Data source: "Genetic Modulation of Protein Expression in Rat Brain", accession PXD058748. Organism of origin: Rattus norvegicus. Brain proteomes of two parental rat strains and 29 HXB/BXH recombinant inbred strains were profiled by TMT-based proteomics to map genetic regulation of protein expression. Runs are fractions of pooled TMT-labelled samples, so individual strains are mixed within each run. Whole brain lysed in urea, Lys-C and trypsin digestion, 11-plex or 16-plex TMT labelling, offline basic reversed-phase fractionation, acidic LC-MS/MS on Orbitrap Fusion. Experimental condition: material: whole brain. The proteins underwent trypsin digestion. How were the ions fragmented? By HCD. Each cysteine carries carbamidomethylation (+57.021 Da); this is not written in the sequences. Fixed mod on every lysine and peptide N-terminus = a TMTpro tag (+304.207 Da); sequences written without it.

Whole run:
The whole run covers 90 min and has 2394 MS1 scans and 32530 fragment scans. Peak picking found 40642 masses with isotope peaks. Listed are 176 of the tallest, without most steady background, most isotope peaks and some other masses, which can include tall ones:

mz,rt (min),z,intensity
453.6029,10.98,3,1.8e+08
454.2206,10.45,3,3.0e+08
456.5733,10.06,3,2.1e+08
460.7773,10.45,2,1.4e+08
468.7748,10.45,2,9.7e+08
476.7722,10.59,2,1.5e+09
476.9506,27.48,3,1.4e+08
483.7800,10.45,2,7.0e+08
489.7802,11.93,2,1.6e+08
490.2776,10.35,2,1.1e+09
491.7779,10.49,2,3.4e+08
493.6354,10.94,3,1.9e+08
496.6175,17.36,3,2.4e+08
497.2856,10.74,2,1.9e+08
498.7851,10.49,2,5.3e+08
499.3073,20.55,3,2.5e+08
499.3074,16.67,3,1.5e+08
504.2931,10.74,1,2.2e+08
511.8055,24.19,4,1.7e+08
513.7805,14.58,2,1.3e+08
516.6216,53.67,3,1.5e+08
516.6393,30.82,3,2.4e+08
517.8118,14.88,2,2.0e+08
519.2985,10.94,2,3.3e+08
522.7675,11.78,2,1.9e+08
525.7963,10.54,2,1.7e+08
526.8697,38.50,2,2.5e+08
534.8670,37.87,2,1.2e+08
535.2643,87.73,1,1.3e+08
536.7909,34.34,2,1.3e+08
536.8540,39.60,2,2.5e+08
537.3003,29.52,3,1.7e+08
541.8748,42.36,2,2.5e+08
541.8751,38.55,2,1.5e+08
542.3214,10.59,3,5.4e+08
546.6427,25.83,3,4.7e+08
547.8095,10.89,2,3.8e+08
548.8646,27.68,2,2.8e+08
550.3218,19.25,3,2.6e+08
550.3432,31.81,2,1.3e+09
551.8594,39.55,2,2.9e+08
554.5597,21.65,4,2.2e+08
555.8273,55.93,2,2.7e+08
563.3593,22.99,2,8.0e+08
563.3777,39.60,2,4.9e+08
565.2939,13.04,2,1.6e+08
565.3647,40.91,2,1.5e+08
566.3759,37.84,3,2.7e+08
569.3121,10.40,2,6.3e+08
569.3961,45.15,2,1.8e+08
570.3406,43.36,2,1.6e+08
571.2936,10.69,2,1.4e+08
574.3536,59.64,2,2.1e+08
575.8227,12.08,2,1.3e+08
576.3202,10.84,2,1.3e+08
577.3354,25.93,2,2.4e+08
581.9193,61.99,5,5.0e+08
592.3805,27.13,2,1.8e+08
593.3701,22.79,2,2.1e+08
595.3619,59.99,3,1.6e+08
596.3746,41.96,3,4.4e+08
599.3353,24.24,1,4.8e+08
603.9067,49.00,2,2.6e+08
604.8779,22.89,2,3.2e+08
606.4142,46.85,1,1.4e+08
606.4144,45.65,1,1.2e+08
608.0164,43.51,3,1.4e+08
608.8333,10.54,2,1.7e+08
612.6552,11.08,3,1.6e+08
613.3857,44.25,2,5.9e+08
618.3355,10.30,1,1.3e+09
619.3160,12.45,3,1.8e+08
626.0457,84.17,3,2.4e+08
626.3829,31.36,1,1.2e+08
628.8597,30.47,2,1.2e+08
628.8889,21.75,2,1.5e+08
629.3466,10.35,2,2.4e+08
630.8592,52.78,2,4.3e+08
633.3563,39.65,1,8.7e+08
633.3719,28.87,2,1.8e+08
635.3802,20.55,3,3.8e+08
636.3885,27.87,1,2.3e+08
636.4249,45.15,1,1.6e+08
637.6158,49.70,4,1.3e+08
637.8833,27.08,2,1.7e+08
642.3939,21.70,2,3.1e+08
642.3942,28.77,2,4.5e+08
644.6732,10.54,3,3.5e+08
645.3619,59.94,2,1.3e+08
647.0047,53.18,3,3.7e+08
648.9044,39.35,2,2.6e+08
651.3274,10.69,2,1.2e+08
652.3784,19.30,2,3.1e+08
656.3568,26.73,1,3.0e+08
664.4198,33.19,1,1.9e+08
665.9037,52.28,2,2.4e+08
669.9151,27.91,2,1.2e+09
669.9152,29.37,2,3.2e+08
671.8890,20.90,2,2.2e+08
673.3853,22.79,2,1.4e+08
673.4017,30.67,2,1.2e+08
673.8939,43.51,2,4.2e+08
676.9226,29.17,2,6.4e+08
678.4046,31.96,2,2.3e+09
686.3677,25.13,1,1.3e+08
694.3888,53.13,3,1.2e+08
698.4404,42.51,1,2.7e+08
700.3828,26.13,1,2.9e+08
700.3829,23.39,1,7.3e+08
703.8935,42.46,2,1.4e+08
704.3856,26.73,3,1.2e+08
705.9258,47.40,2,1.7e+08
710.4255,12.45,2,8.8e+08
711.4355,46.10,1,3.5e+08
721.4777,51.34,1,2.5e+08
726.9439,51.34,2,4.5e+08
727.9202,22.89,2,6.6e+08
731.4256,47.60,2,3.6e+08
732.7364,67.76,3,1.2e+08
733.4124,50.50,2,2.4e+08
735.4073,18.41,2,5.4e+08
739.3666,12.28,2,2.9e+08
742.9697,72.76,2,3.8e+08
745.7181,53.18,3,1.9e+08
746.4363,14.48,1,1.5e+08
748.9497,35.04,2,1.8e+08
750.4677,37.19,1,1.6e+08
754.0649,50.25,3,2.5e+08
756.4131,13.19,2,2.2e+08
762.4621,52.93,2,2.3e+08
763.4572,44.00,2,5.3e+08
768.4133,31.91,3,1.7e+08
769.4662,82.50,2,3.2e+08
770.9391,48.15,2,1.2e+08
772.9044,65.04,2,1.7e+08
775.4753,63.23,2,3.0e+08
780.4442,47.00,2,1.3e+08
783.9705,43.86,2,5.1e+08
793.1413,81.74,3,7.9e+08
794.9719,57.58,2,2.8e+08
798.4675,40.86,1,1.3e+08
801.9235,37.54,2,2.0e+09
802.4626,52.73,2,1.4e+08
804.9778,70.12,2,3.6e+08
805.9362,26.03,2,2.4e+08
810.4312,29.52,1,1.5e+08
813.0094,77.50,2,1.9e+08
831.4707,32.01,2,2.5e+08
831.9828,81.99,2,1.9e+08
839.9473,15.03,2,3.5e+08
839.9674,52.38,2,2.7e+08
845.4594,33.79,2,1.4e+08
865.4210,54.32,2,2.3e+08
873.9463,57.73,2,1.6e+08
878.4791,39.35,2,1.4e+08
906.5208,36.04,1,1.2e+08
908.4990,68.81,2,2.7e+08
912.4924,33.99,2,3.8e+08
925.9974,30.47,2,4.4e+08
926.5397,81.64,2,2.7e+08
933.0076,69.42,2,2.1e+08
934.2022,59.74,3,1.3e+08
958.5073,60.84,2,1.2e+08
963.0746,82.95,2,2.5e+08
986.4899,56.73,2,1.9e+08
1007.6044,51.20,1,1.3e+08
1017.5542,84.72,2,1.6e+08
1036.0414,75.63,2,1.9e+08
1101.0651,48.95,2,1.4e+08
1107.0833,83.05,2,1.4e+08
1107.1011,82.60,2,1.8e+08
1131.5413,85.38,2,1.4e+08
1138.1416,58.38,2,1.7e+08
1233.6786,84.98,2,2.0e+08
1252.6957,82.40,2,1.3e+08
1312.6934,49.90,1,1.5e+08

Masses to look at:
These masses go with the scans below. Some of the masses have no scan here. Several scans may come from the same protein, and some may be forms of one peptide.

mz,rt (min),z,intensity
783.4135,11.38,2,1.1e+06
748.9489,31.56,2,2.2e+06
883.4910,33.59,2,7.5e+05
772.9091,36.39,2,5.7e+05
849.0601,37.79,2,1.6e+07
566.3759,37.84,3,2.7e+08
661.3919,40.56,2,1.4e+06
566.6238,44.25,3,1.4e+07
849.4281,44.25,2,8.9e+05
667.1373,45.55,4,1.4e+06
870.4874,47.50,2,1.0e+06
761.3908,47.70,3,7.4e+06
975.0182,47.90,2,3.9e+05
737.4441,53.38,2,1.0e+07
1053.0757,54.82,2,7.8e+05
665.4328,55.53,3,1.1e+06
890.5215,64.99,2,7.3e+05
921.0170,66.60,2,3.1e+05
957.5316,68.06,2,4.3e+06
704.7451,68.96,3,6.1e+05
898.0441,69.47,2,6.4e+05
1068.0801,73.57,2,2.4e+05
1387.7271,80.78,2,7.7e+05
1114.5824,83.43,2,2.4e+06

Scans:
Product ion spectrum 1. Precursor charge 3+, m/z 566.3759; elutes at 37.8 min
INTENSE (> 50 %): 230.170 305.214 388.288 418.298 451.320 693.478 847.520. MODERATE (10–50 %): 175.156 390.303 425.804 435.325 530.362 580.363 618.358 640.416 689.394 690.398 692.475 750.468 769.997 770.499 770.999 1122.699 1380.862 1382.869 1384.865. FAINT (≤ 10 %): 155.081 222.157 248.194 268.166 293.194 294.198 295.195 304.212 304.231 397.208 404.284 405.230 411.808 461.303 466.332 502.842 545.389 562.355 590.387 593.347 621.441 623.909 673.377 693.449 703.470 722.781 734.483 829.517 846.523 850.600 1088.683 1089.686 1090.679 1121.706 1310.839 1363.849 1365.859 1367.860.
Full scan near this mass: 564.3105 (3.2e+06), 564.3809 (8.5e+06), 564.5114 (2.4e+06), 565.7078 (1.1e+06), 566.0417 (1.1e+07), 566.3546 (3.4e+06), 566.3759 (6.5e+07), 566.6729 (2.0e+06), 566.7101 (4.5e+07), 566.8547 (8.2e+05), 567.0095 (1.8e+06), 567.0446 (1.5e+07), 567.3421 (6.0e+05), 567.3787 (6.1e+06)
Identified fragments: 847.520 [y5] | 305.214 [intact tag] | 418.298 [b1] | 451.320 [y1] | 390.303 [a1] | 580.363 [y2] | 750.468 [y4] | 425.804 [b2 2+] | 640.416 [y6 2+] | 829.517 [y5-H2O] | 693.449 [y3] | 850.600 [b2] | 397.208 [internal PGLE] | 502.842 [b4 2+] | 562.355 [y2-H2O] | 268.166 [internal PGL] | 623.909 [b6 2+]
Sequence: LKPGLEK (confidence 0.99)
From: 2',3'-cyclic-nucleotide 3'-phosphodiesterase (Cnp, P13233)

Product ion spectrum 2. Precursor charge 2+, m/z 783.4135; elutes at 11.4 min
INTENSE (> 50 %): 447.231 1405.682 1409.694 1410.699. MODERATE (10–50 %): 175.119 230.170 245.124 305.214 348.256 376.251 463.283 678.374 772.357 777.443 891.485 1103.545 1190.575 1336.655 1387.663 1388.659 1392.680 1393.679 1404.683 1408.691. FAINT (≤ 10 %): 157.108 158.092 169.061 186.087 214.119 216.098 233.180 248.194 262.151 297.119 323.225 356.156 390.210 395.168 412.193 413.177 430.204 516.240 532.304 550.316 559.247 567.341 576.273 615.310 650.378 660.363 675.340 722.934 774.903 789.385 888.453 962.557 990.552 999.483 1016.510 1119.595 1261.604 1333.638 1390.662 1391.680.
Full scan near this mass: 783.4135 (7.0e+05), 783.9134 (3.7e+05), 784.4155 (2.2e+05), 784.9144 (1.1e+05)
Identified fragments: 447.231 [y4] | 678.374 [b4] | 376.251 [b1] | 891.485 [b6] | 175.119 [y1] | 1190.575 [y11] | 348.256 [a1] | 777.443 [b5] | 463.283 [b2] | 305.214 [intact tag] | 245.124 [y2-NH3] | 1103.545 [y10] | 772.357 [y7-NH3] | 576.273 [y5] | 789.385 [y7] | 550.316 [b3] | 158.092 [y1-NH3] | 888.453 [y8] | 262.151 [y2] | 214.119 [internal VN] | 430.204 [y4-NH3] | 990.552 [b7] | 650.378 [a4] | 675.340 [y6] | 559.247 [y5-NH3] | 1016.510 [y9] | 660.363 [b4-H2O] | 1119.595 [b8] | 186.087 [internal GQ] | 532.304 [b3-H2O] | 962.557 [a7] | 157.108 [y1-H2O] | 390.210 [y3] | 774.903 [p-NH3 2+] | 216.098 [internal SQ] | 999.483 [y9-NH3]
Sequence: ASSQVNVEGQSR (confidence 0.99)
From: Regulator of G-protein signaling 10 (Rgs10, P49806)

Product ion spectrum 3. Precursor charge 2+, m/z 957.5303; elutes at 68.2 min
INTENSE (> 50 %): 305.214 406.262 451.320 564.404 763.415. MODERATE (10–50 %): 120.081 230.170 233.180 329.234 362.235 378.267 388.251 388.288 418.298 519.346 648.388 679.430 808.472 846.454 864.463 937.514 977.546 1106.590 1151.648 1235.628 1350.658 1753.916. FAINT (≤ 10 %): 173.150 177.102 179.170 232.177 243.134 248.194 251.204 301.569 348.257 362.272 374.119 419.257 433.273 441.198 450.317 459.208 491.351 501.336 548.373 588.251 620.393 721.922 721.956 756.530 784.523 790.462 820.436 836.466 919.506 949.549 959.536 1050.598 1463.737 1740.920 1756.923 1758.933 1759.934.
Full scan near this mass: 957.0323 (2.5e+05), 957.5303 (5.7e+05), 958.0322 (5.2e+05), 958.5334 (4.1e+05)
Identified fragments: 451.320 [y1] | 564.404 [y2] | 763.415 [b4] | 406.262 [b1] | 305.214 [intact tag] | 1350.658 [b9] | 648.388 [b3] | 864.463 [b5] | 519.346 [b2] | 679.430 [y3] | 1106.590 [b7] | 378.267 [a1] | 808.472 [y4] | 937.514 [y5] | 977.546 [b6] | 846.454 [b5-H2O] | 1151.648 [y7] | 1235.628 [b8] | 959.536 [b6-H2O] | 243.134 [internal LE] | 1463.737 [b10] | 1050.598 [y6] | 620.393 [a3] | 491.351 [a2] | 501.336 [b2-H2O] | 459.208 [internal LEDT] | 949.549 [a6] | 790.462 [y4-H2O] | 374.119 [internal EED] | 836.466 [a5] | 919.506 [y5-H2O]
Sequence: TLEDTLEEDIK (confidence 0.99)
From: Spectrin repeat containing nuclear envelope protein 1 (Syne1, A0ABK0LEP2)

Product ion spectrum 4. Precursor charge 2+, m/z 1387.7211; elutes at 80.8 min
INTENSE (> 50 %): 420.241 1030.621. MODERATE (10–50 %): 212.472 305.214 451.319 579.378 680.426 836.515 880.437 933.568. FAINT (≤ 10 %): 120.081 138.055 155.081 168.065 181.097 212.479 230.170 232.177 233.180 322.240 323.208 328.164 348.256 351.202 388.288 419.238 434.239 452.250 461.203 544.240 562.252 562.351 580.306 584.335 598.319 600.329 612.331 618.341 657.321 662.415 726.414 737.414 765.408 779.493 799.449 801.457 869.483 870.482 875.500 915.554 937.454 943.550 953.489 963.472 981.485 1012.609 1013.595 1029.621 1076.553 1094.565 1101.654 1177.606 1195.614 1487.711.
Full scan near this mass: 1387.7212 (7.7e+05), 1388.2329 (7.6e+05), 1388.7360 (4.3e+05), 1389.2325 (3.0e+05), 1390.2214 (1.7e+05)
Identified fragments: 420.241 [b1] | 1030.621 [y7] | 680.426 [y3] | 451.319 [y1] | 880.437 [b5] | 933.568 [y6] | 836.515 [y5] | 305.214 [intact tag] | 579.378 [y2] | 981.485 [b6] | 1012.609 [y7-H2O] | 1177.606 [b8-H2O] | 351.202 [internal PPGV] | 461.203 [internal PTFD] | 562.351 [y2-NH3] | 963.472 [b6-H2O] | 1076.553 [b7-H2O] | 1094.565 [b7] | 1487.711 [b10] | 765.408 [b4] | 618.341 [b3] | 1195.614 [b8] | 779.493 [y4] | 120.081 [immonium F] | 155.081 [internal PG] | 737.414 [a4] | 580.306 [internal PPGVTQ] | 915.554 [y6-H2O] | 1101.654 [y8] | 452.250 [internal PPGVT] | 1013.595 [y7-NH3] | 953.489 [a6] | 662.415 [y3-H2O] | 600.329 [b3-H2O] | 562.252 [internal PTFDT]
Sequence: DPTFDTITYEWAPPGVTQK (confidence 0.90)
From: LIM and cysteine-rich domains protein 1 (Lmcd1, Q6AYF2)

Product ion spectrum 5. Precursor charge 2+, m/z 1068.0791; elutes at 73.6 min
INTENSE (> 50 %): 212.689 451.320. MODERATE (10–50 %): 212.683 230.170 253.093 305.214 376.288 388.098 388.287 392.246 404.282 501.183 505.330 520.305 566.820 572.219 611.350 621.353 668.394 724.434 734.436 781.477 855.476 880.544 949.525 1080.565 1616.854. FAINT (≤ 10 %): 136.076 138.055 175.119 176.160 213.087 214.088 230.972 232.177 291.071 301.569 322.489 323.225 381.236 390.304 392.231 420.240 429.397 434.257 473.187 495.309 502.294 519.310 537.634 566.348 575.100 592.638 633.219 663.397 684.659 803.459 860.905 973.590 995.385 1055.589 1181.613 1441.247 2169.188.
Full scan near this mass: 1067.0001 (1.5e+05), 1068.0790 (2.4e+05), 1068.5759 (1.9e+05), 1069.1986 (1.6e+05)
Identified fragments: 451.320 [y1] | 305.214 [intact tag] | 611.350 [y2] | 392.246 [b1] | 621.353 [b3] | 724.434 [y3] | 734.436 [b4] | 855.476 [y4] | 520.305 [b2] | 1080.565 [b7] | 949.525 [b6] | 1181.613 [b8] | 502.294 [b2-H2O] | 1055.589 [y6] | 803.459 [b5-H2O]
Sequence: SQTLSQMTVMLCK (confidence 0.99)
From: Family with sequence similarity 114, member A2 (Fam114a2, A0ABK0LAK6)

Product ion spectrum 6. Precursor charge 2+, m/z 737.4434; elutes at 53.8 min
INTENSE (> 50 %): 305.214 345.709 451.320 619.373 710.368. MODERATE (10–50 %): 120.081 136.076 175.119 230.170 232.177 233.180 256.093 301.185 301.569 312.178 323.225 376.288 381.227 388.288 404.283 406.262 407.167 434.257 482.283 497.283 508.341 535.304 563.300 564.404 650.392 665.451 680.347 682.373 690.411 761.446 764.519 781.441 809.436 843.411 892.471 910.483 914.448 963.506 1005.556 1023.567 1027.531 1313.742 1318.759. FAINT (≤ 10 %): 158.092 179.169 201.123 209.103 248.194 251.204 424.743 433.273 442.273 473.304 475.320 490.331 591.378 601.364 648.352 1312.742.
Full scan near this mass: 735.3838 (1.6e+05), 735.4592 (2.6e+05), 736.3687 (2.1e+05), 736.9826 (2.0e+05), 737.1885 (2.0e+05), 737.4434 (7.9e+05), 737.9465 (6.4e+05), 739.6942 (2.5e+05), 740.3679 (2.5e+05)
Identified fragments: 451.320 [y1] | 710.368 [b3] | 305.214 [intact tag] | 563.300 [b2] | 434.257 [b1] | 665.451 [y3] | 809.436 [b4] | 564.404 [y2] | 910.483 [b5] | 406.262 [a1] | 682.373 [a3] | 892.471 [b5-H2O] | 781.441 [a4] | 120.081 [immonium F] | 1005.556 [b6-H2O] | 764.519 [y4] | 1023.567 [b6] | 535.304 [a2]
Sequence: EEFVTLK (confidence 0.85)
From: Estrogen-related receptor gamma (Esrrg, P62510)

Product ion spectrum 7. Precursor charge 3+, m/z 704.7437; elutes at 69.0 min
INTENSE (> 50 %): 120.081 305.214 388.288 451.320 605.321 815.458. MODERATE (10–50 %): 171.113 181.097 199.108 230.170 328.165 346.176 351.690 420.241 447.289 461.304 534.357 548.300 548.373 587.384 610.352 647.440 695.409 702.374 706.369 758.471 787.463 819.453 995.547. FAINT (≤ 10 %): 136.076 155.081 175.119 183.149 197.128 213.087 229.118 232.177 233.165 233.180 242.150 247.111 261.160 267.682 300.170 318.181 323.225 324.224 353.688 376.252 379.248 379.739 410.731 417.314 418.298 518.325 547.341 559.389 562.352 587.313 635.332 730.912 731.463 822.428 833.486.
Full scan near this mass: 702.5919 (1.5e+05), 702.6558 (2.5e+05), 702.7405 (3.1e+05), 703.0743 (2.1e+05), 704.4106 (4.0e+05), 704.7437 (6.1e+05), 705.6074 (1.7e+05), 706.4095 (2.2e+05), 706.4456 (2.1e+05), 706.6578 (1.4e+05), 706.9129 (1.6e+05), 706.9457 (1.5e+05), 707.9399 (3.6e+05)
Identified fragments: 815.458 [b5] | 605.321 [b3] | 305.214 [intact tag] | 451.320 [y1] | 120.081 [immonium F] | 787.463 [a5] | 420.241 [b1] | 534.357 [y2-CH4SO] | 328.165 [internal PTF-H2O] | 548.300 [b2] | 995.547 [b7-H2O] | 647.440 [y3-CH4SO] | 702.374 [b4] | 346.176 [internal PTF] | 587.313 [b3-H2O]
Sequence: DQGPLPTFLQLM(+15.99)K (confidence 0.90)
From: PNMA family member 2 (Pnma2, D4A068)

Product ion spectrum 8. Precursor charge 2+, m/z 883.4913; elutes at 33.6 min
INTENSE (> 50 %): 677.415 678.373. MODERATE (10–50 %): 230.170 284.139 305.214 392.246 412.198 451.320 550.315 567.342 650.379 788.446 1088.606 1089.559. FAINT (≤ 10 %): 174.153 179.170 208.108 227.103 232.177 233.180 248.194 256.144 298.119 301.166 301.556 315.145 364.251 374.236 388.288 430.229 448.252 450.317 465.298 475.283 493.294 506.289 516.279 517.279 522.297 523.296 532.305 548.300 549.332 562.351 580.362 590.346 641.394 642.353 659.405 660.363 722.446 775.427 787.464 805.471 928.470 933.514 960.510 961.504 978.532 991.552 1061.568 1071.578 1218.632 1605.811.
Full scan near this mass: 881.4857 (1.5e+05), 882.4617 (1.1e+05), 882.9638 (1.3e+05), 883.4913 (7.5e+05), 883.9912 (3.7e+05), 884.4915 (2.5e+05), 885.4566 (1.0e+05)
Identified fragments: 677.415 [y3] | 678.373 [b4] | 451.320 [y1] | 650.379 [a4] | 392.246 [b1] | 550.315 [b3] | 1088.606 [y6] | 305.214 [intact tag] | 788.446 [y4-NH3] | 1089.559 [b7] | 412.198 [internal QPW] | 284.139 [internal PW] | 493.294 [b2] | 961.504 [b6] | 933.514 [a6] | 364.251 [a1] | 787.464 [y4-H2O] | 580.362 [y2] | 256.144 [internal PW-CO] | 659.405 [y3-H2O] | 660.363 [b4-H2O] | 775.427 [b5] | 475.283 [b2-H2O] | 805.471 [y4] | 1071.578 [y6-NH3] | 315.145 [internal WQ] | 1061.568 [a7] | 532.305 [b3-H2O] | 465.298 [a2] | 991.552 [y5] | 227.103 [internal PE] | 562.351 [y2-H2O]
Sequence: STGQPWQPEK (confidence 0.99)
From: Spectrin repeat containing nuclear envelope protein 1 (Syne1, A0ABK0LEP2)

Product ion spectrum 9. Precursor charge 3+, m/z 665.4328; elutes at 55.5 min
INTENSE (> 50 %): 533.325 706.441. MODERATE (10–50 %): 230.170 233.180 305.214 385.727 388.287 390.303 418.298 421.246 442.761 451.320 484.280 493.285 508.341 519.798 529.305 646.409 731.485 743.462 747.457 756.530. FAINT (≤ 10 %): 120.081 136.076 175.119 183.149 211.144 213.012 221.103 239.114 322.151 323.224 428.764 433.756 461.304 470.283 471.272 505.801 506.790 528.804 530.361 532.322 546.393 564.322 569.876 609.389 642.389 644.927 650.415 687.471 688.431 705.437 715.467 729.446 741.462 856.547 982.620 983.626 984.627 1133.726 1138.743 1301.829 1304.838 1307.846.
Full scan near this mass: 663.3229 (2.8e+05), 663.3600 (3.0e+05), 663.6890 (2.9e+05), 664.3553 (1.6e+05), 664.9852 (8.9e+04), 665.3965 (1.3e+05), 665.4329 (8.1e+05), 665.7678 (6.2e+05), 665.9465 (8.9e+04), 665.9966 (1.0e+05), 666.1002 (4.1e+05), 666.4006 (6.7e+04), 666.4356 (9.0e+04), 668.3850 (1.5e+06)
Identified fragments: 533.325 [b2] | 706.441 [y4] | 305.214 [intact tag] | 418.298 [b1] | 451.320 [y1] | 756.530 [internal PLIK] | 508.341 [y2] | 390.303 [a1] | 743.462 [b4] | 731.485 [y8 2+] | 609.389 [y3] | 856.547 [b5] | 211.144 [internal PL] | 569.876 [y5 2+] | 1138.743 [y5] | 688.431 [y4-H2O] | 715.467 [a4] | 644.927 [b6 2+] | 546.393 [internal IK] | 183.149 [internal PL-CO] | 530.361 [internal KP]
Sequence: LDPLIKPTGK (confidence 0.99)
From: Spectrin repeat containing nuclear envelope protein 1 (Syne1, A0ABK0LEP2)

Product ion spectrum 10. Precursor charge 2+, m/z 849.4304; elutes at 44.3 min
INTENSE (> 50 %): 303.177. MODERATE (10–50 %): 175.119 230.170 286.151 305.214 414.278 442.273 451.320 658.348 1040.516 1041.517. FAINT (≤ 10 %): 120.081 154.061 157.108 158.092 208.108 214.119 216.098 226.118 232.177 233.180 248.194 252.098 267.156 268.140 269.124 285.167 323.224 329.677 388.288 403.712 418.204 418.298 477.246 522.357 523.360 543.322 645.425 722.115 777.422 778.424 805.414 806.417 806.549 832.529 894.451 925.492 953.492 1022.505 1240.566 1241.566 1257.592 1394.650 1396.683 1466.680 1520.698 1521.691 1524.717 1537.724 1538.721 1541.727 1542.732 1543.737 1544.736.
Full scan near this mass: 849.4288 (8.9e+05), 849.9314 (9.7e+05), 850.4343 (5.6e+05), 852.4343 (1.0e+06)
Identified fragments: 303.177 [y2] | 442.273 [b1] | 286.151 [y2-NH3] | 305.214 [intact tag] | 414.278 [a1] | 175.119 [y1] | 658.348 [b3] | 1040.516 [y8] | 285.167 [y2-H2O] | 120.081 [immonium F] | 158.092 [y1-NH3] | 157.108 [y1-H2O] | 1022.505 [y8-H2O] | 806.417 [b4 13C] | 805.414 [b4] | 777.422 [a4] | 543.322 [b2] | 418.204 [y3] | 216.098 [internal SQ]
Sequence: HTDFFSQLDQR (confidence 0.98)
From: Spectrin repeat containing nuclear envelope protein 1 (Syne1, A0ABK0LEP2)

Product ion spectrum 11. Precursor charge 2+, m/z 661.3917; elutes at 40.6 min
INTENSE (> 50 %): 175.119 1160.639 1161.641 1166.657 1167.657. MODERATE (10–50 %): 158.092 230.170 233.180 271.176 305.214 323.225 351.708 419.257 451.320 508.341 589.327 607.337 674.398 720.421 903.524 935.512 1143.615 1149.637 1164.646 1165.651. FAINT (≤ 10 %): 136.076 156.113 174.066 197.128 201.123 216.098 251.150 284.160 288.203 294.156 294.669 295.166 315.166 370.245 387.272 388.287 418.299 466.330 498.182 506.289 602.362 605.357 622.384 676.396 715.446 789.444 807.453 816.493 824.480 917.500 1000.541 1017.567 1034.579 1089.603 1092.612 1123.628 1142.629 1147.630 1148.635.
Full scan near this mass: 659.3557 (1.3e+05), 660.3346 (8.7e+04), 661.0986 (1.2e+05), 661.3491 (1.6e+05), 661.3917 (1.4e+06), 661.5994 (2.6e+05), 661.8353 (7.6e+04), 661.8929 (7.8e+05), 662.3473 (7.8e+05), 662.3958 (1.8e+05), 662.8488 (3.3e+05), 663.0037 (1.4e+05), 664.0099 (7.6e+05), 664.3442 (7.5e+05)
Identified fragments: 175.119 [y1] | 607.337 [b3] | 305.214 [intact tag] | 720.421 [b4] | 419.257 [b1] | 935.512 [b6] | 158.092 [y1-NH3] | 589.327 [b3-H2O] | 271.176 [y2-NH3] | 903.524 [y8] | 715.446 [y6] | 789.444 [b5-H2O] | 288.203 [y2] | 816.493 [y7] | 917.500 [b6-H2O] | 506.289 [b2] | 807.453 [b5] | 602.362 [y5] | 1034.579 [b7] | 315.166 [internal SQV] | 387.272 [y3] | 370.245 [y3-NH3]
Sequence: NSTLSQVLR (confidence 0.99)
From: Family with sequence similarity 114, member A2 (Fam114a2, A0ABK0LAK6)

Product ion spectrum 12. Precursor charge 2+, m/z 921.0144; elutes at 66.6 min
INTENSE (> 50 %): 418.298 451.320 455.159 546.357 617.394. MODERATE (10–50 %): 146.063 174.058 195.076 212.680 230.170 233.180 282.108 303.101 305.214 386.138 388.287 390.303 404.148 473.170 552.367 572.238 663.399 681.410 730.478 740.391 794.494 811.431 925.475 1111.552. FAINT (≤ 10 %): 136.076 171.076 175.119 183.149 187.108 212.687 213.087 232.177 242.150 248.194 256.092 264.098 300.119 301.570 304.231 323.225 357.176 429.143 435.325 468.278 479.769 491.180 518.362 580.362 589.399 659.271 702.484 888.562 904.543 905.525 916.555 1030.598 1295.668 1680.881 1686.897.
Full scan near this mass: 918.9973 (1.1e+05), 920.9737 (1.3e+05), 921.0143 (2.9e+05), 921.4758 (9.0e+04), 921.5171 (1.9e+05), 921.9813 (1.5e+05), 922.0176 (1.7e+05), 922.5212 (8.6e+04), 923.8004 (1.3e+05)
Identified fragments: 451.320 [y1] | 617.394 [b3] | 418.298 [b1] | 546.357 [b2] | 305.214 [intact tag] | 730.478 [b4] | 390.303 [a1] | 740.391 [y3] | 925.475 [y5] | 1111.552 [y6] | 811.431 [y4] | 702.484 [a4] | 580.362 [y2] | 1030.598 [b6] | 916.555 [b5] | 518.362 [a2] | 589.399 [a3] | 888.562 [a5] | 1295.668 [y8]
Sequence: LQALWNACEK (confidence 0.99)
From: Rho GTPase-activating protein 44 (Arhgap44, F1LQX4)

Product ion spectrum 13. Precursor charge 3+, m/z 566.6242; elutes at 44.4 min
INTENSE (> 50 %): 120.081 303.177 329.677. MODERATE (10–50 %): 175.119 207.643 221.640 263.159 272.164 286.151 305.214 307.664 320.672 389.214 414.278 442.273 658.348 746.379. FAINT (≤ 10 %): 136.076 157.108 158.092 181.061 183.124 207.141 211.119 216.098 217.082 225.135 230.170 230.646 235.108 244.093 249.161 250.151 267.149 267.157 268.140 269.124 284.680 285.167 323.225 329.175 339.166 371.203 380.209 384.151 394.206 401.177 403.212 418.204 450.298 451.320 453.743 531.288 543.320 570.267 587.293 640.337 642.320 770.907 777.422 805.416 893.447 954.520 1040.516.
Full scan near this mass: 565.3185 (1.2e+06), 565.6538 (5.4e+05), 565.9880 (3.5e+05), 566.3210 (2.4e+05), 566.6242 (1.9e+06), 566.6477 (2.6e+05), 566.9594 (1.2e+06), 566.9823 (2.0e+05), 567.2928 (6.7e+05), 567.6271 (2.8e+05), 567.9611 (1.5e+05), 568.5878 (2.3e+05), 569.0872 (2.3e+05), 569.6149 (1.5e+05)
Same neutral mass as scan 10, in a different charge state and at about the same time. Shared peaks include scan 10's b1, b2, b3, b4, y1, y2, y3 and y8.
Identified fragments: 303.177 [y2] | 329.677 [b3 2+] | 120.081 [immonium F] | 320.672 [b3-H2O 2+] | 442.273 [b1] | 221.640 [b1 2+] | 658.348 [b3] | 746.379 [y6] | 175.119 [y1] | 286.151 [y2-NH3] | 414.278 [a1] | 263.159 [b2-H2O 2+] | 305.214 [intact tag] | 272.164 [b2 2+] | 403.212 [b4 2+] | 531.288 [y4] | 893.447 [y7] | 216.098 [internal SQ] | 285.167 [y2-H2O] | 235.108 [internal FS] | 418.204 [y3] | 217.082 [internal TD] | 805.416 [b4] | 157.108 [y1-H2O] | 158.092 [y1-NH3] | 1040.516 [y8] | 642.320 [y5-NH3] | 777.422 [a4] | 640.337 [b3-H2O] | 401.177 [y3-NH3] | 244.093 [internal DQ] | 394.206 [b4-H2O 2+] | 543.320 [b2]
Sequence: HTDFFSQLDQR (confidence 0.99)
From: Spectrin repeat containing nuclear envelope protein 1 (Syne1, A0ABK0LEP2)

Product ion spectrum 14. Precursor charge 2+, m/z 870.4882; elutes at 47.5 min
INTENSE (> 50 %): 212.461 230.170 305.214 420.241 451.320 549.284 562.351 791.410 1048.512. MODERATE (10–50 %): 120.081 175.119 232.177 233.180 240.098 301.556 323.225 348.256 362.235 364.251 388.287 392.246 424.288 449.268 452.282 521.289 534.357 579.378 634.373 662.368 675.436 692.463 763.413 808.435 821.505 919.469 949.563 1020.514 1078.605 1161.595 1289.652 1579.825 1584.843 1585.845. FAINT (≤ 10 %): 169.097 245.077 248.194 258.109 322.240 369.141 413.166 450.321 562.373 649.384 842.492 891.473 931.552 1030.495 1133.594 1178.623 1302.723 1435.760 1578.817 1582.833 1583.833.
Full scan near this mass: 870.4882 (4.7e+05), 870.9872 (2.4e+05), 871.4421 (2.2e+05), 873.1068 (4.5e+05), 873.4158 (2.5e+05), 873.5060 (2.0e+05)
Identified fragments: 451.320 [y1] | 420.241 [b1] | 549.284 [b2] | 1048.512 [b6] | 791.410 [b4] | 562.351 [y2-NH3] | 305.214 [intact tag] | 919.469 [b5] | 662.368 [b3] | 692.463 [y3] | 579.378 [y2] | 1161.595 [b7] | 392.246 [a1] | 675.436 [y3-NH3] | 1020.514 [a6] | 949.563 [y5] | 634.373 [a3] | 521.289 [a2] | 763.413 [a4] | 1078.605 [y6] | 240.098 [internal EQ-H2O] | 821.505 [y4] | 1289.652 [b8] | 258.109 [internal EQ] | 891.473 [a5] | 1133.594 [a7] | 931.552 [y5-H2O] | 1302.723 [y8-H2O] | 1030.495 [b6-H2O]
Sequence: DELEQELQK (confidence 0.99)
From: Microtubule crosslinking factor 1 (Mtcl1, A0A8I6AVZ7)

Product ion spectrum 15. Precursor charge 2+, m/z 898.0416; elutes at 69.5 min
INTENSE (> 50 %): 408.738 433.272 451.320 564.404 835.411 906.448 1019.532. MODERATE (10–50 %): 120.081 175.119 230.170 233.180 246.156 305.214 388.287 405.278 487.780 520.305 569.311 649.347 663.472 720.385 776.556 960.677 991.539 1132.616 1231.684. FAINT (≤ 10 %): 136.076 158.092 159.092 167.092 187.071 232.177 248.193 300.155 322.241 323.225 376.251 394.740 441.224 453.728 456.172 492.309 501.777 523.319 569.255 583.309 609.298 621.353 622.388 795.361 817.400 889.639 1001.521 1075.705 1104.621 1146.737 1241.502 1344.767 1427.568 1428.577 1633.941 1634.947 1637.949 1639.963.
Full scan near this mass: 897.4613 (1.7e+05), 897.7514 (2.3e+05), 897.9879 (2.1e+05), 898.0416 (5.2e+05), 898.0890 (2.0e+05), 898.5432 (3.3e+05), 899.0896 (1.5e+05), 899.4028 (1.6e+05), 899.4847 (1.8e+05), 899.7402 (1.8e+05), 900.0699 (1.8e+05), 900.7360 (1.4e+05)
Identified fragments: 451.320 [y1] | 835.411 [b5] | 1019.532 [b7] | 906.448 [b6] | 564.404 [y2] | 433.272 [b1] | 1132.616 [b8] | 663.472 [y3] | 649.347 [b3] | 305.214 [intact tag] | 720.385 [b4] | 776.556 [y4] | 405.278 [a1] | 1231.684 [b9] | 520.305 [b2] | 960.677 [y6] | 991.539 [a7] | 889.639 [y5] | 621.353 [a3] | 187.071 [internal AD] | 817.400 [b5-H2O] | 1104.621 [a8] | 1001.521 [b7-H2O] | 1344.767 [b10] | 1146.737 [y8] | 1075.705 [y7] | 300.155 [internal DAL] | 492.309 [a2]
Sequence: QSEADALLVLK (confidence 0.99)
From: Spectrin repeat containing nuclear envelope protein 1 (Syne1, A0ABK0LEP2)

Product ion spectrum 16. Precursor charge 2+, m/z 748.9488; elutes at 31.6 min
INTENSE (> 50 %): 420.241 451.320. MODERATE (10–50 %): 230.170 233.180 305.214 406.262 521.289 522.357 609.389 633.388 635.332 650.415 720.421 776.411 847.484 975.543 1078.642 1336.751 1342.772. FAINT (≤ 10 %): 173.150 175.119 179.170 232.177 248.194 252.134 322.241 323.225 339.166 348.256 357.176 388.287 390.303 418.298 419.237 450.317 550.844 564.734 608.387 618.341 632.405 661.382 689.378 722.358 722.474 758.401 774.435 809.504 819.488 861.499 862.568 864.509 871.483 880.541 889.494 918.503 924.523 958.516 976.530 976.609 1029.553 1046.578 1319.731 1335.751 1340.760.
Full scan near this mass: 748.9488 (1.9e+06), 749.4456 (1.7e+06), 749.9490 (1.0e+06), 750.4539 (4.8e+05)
Identified fragments: 451.320 [y1] | 522.357 [y2] | 635.332 [b3] | 521.289 [b2] | 305.214 [intact tag] | 847.484 [b5] | 975.543 [b6] | 650.415 [y3] | 633.388 [y3-NH3] | 406.262 [b1] | 1046.578 [b7] | 1029.553 [b7-NH3] | 632.405 [y3-H2O] | 976.609 [y6] | 958.516 [b6-NH3] | 862.568 [y5] | 819.488 [a5]
Sequence: TDNLVQAK (confidence 0.98)
From: Spectrin repeat containing nuclear envelope protein 1 (Syne1, A0ABK0LEP2)

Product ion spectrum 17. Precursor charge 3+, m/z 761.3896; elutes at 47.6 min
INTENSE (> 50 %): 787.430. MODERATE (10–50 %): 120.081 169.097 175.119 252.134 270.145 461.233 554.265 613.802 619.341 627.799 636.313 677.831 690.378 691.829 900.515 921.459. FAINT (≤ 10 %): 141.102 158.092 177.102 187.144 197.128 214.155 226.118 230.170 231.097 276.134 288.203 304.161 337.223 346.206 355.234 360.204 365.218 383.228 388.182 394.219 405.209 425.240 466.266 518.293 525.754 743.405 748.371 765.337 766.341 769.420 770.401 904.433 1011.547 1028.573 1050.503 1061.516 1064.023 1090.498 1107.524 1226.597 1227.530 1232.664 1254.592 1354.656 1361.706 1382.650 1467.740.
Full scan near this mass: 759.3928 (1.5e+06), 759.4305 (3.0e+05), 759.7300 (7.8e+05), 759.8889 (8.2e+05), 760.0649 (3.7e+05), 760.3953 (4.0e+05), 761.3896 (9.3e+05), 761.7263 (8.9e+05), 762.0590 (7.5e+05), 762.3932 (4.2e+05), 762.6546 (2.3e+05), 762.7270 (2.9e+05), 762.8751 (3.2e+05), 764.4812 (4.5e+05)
Identified fragments: 787.430 [y7] | 691.829 [b9 2+] | 461.233 [b5 2+] | 175.119 [y1] | 120.081 [immonium F] | 619.341 [y5] | 690.378 [y6] | 270.145 [internal PAT] | 627.799 [b8 2+] | 900.515 [y8] | 921.459 [b5] | 554.265 [b7 2+] | 252.134 [internal PAT-H2O] | 169.097 [internal PA] | 1226.597 [a8] | 1254.592 [b8] | 1382.650 [b9] | 1361.706 [y12] | 770.401 [y7-NH3] | 141.102 [internal PA-CO] | 1107.524 [b7] | 1354.656 [a9] | 525.754 [b6 2+] | 405.209 [y3] | 388.182 [y3-NH3] | 769.420 [y7-H2O] | 1028.573 [y9] | 158.092 [y1-NH3] | 1232.664 [y11] | 518.293 [y4] | 383.228 [internal IPAT] | 231.097 [internal TE] | 360.204 [b3 2+] | 1050.503 [b6] | 904.433 [b5-NH3] | 276.134 [internal FQ] | 748.371 [b10 2+] | 1090.498 [b7-NH3] | 304.161 [y2] | 394.219 [y7 2+] | 1011.547 [y9-NH3]
Sequence: REESDEGFQIPATITER (confidence 0.99)
From: Serine/threonine-protein kinase DCLK1 (Dclk1, A0A8I5ZWQ8)

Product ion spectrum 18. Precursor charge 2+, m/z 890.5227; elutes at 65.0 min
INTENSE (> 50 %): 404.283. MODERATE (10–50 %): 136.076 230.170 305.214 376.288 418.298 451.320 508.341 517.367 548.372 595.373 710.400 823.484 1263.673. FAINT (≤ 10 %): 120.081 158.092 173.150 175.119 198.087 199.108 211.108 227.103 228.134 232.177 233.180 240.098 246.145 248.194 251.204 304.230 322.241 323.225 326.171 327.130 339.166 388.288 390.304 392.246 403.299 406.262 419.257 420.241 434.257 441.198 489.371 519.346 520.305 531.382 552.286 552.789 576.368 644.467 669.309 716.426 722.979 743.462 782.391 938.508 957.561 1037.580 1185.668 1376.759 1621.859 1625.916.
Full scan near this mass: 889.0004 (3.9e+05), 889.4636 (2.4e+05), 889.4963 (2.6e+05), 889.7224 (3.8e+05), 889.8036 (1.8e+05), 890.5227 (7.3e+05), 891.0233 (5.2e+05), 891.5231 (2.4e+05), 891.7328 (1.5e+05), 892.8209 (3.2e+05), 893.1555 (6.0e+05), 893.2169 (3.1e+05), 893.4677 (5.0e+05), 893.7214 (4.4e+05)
Identified fragments: 404.283 [b1] | 376.288 [a1] | 517.367 [b2] | 595.373 [y3] | 305.214 [intact tag] | 451.320 [y1] | 508.341 [y2] | 823.484 [y5] | 1263.673 [y9] | 710.400 [y4] | 957.561 [b6] | 489.371 [a2] | 326.171 [internal PEV] | 441.198 [internal PEVD] | 1185.668 [b8] | 938.508 [y6] | 227.103 [internal PE] | 669.309 [internal PEVDLD] | 743.462 [b4] | 1037.580 [y7] | 199.108 [internal PE-CO] | 1376.759 [y10]
Sequence: VLPEVDLDSGK (confidence 0.99)
From: Zinc finger protein 532 (Zfp532, A0A0G2JZQ5)

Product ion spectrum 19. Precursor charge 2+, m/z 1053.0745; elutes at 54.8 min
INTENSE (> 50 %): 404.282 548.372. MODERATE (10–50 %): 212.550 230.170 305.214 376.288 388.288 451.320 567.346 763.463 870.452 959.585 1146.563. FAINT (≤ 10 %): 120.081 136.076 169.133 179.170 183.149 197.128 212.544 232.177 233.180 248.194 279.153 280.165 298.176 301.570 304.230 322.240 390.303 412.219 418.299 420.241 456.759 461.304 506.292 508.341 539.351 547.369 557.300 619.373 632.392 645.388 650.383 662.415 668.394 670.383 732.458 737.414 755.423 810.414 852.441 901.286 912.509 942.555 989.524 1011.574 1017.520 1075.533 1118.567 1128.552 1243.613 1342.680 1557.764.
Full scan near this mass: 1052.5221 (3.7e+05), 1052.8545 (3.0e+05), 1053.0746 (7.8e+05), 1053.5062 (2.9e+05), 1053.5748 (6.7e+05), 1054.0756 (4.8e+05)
Identified fragments: 548.372 [y2] | 404.282 [b1] | 305.214 [intact tag] | 376.288 [a1] | 451.320 [y1] | 870.452 [b5] | 1146.563 [b7] | 567.346 [b2] | 959.585 [y6] | 763.463 [y4] | 1017.520 [b6] | 668.394 [b3] | 662.415 [y3] | 169.133 [internal PV-CO] | 755.423 [b4] | 539.351 [a2] | 1118.567 [a7] | 298.176 [internal PVT] | 280.165 [internal PVT-H2O] | 989.524 [a6] | 136.076 [immonium Y] | 737.414 [b4-H2O] | 852.441 [b5-H2O] | 120.081 [immonium F] | 1557.764 [b11] | 1342.680 [b9] | 412.219 [internal PVTN] | 1128.552 [b7-H2O] | 650.383 [b3-H2O] | 942.555 [y6-NH3] | 645.388 [y3-NH3] | 197.128 [internal PV] | 1243.613 [b8]
Sequence: VYTSDFEPVTNPK (confidence 0.99)
From: Serine/threonine-protein kinase NLK (Nlk, D3ZSZ3)

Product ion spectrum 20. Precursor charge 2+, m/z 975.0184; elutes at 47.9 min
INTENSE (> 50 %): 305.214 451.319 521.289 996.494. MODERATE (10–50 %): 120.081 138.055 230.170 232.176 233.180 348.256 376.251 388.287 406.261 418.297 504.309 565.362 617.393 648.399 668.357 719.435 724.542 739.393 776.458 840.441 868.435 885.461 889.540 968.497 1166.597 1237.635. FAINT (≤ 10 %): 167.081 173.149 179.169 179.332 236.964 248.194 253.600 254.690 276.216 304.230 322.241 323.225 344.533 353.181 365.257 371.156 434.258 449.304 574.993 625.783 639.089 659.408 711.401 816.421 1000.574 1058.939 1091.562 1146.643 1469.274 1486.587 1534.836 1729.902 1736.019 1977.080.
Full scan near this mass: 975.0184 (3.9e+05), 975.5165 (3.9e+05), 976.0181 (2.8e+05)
Identified fragments: 521.289 [b2] | 451.319 [y1] | 305.214 [intact tag] | 996.494 [b6] | 776.458 [y5-CH4SO] | 868.435 [b5] | 739.393 [b4] | 648.399 [y3-CH4SO] | 668.357 [b3] | 565.362 [y2] | 406.261 [b1] | 1166.597 [b8] | 889.540 [y6-CH4SO] | 719.435 [y4-CH4SO] | 1237.635 [b9] | 840.441 [a5] | 968.497 [a6] | 120.081 [immonium F] | 711.401 [a4] | 1146.643 [y8-CH4SO] | 1091.562 [b7-H2O]
Sequence: TDFAEQLGAM(+15.99)NK (confidence 0.99)
From: Spectrin repeat containing nuclear envelope protein 1 (Syne1, A0ABK0LEP2)

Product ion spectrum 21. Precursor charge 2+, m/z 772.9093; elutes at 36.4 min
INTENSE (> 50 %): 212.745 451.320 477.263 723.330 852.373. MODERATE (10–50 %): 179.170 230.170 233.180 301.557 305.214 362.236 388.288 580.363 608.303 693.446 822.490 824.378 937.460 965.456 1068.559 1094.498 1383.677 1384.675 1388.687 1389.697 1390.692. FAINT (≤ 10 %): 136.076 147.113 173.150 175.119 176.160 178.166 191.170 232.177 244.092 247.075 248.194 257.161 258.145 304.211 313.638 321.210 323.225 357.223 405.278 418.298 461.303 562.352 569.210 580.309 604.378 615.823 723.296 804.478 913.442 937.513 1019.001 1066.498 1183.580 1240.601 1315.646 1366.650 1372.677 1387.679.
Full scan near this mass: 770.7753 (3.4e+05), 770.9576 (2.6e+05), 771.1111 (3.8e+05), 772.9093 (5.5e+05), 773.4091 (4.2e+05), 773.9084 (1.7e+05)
Identified fragments: 451.320 [y1] | 723.330 [b4] | 852.373 [b5] | 477.263 [b2] | 580.363 [y2] | 305.214 [intact tag] | 1094.498 [b7] | 822.490 [y4] | 965.456 [b6] | 693.446 [y3] | 362.236 [b1] | 1068.559 [y6] | 824.378 [a5] | 608.303 [b3] | 937.460 [a6] | 562.352 [y2-H2O] | 804.478 [y4-H2O] | 937.513 [y5] | 580.309 [a3] | 1066.498 [a7] | 247.075 [internal DM] | 1183.580 [y7]
Sequence: GDMDELEK (confidence 0.99)
From: Structural maintenance of chromosomes protein 1A (Smc1a, Q9Z1M9)

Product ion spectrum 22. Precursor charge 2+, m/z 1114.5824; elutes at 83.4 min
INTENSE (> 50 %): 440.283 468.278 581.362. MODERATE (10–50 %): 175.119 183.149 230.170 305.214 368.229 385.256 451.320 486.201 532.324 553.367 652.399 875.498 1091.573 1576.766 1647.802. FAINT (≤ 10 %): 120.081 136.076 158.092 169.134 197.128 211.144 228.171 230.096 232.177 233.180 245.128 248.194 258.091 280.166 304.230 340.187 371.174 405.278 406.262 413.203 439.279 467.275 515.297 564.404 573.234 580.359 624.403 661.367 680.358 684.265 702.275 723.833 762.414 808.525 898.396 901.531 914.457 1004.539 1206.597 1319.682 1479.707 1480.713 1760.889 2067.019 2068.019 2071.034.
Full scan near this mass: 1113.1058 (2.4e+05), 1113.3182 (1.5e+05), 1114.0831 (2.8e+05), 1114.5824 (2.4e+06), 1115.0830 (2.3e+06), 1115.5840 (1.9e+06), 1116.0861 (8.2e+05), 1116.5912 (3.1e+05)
Identified fragments: 468.278 [b1] | 440.283 [a1] | 581.362 [b2] | 1091.573 [y9] | 532.324 [y4] | 652.399 [b3] | 305.214 [intact tag] | 1576.766 [y13] | 486.201 [internal PCLD] | 175.119 [y1] | 553.367 [a2] | 368.229 [y3-NH3] | 385.256 [y3] | 875.498 [y7] | 1647.802 [y14] | 183.149 [internal PL-CO] | 258.091 [internal PC] | 211.144 [internal PL] | 1760.889 [y15] | 120.081 [immonium F] | 1206.597 [y10] | 515.297 [y4-NH3] | 371.174 [internal PCL] | 624.403 [a3] | 702.275 [internal PCLDSE] | 762.414 [y6] | 1319.682 [y11] | 661.367 [y5] | 158.092 [y1-NH3] | 1004.539 [y8] | 230.096 [internal PC-CO] | 245.128 [internal FP] | 1480.713 [y12 13C] | 136.076 [immonium Y] | 1479.707 [y12] | 573.234 [internal PCLDS]
Sequence: YIAPCLDSELTEFPLR (confidence 0.99)
From: SPARC (Sparc, P16975)

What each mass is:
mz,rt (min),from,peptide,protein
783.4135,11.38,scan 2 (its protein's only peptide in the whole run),ASSQVNVEGQSR,Rgs10 (rests on one peptide)
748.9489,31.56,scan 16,TDNLVQAK,Syne1
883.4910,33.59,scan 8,STGQPWQPEK,Syne1
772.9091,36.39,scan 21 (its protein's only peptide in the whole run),GDMDELEK,Smc1a (rests on one peptide)
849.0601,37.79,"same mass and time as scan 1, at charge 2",LKPGLEK,Cnp
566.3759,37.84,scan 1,LKPGLEK,Cnp
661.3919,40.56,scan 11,NSTLSQVLR,Fam114a2
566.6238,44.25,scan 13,HTDFFSQLDQR,Syne1
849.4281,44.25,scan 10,HTDFFSQLDQR,Syne1
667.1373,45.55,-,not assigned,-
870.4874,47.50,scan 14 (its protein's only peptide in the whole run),DELEQELQK,Mtcl1 (rests on one peptide)
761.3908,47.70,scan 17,REESDEGFQIPATITER,Dclk1
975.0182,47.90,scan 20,TDFAEQLGAM(+15.99)NK,Syne1
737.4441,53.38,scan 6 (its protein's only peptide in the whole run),EEFVTLK,Esrrg (rests on one peptide)
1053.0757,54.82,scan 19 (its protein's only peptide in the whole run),VYTSDFEPVTNPK,Nlk (rests on one peptide)
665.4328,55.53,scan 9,LDPLIKPTGK,Syne1
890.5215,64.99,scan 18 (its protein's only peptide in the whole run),VLPEVDLDSGK,Zfp532 (rests on one peptide)
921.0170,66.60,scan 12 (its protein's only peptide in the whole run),LQALWNACEK,Arhgap44 (rests on one peptide)
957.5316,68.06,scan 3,TLEDTLEEDIK,Syne1
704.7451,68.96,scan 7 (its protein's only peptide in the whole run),DQGPLPTFLQLM(+15.99)K,Pnma2 (rests on one peptide)
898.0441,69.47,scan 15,QSEADALLVLK,Syne1
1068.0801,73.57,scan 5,SQTLSQMTVMLCK,Fam114a2
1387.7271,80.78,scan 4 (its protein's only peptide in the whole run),DPTFDTITYEWAPPGVTQK,Lmcd1 (rests on one peptide)
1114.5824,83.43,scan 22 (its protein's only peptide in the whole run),YIAPCLDSELTEFPLR,Sparc (rests on one peptide)

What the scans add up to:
- Scans 3, 8, 9, 10, 13, 15, 16 and 20: 7 peptides of Spectrin repeat containing nuclear envelope protein 1 (Syne1, A0ABK0LEP2). These scans cover residues 953-963, 1417-1427, 1958-1968, 4730-4739, 5047-5056, 5440-5447 and 6993-7004 of its 8820 residues.
- Scans 5 and 11: 2 peptides of Family with sequence similarity 114, member A2 (Fam114a2, A0ABK0LAK6). These scans cover residues 203-211 and 412-424 of its 499 residues.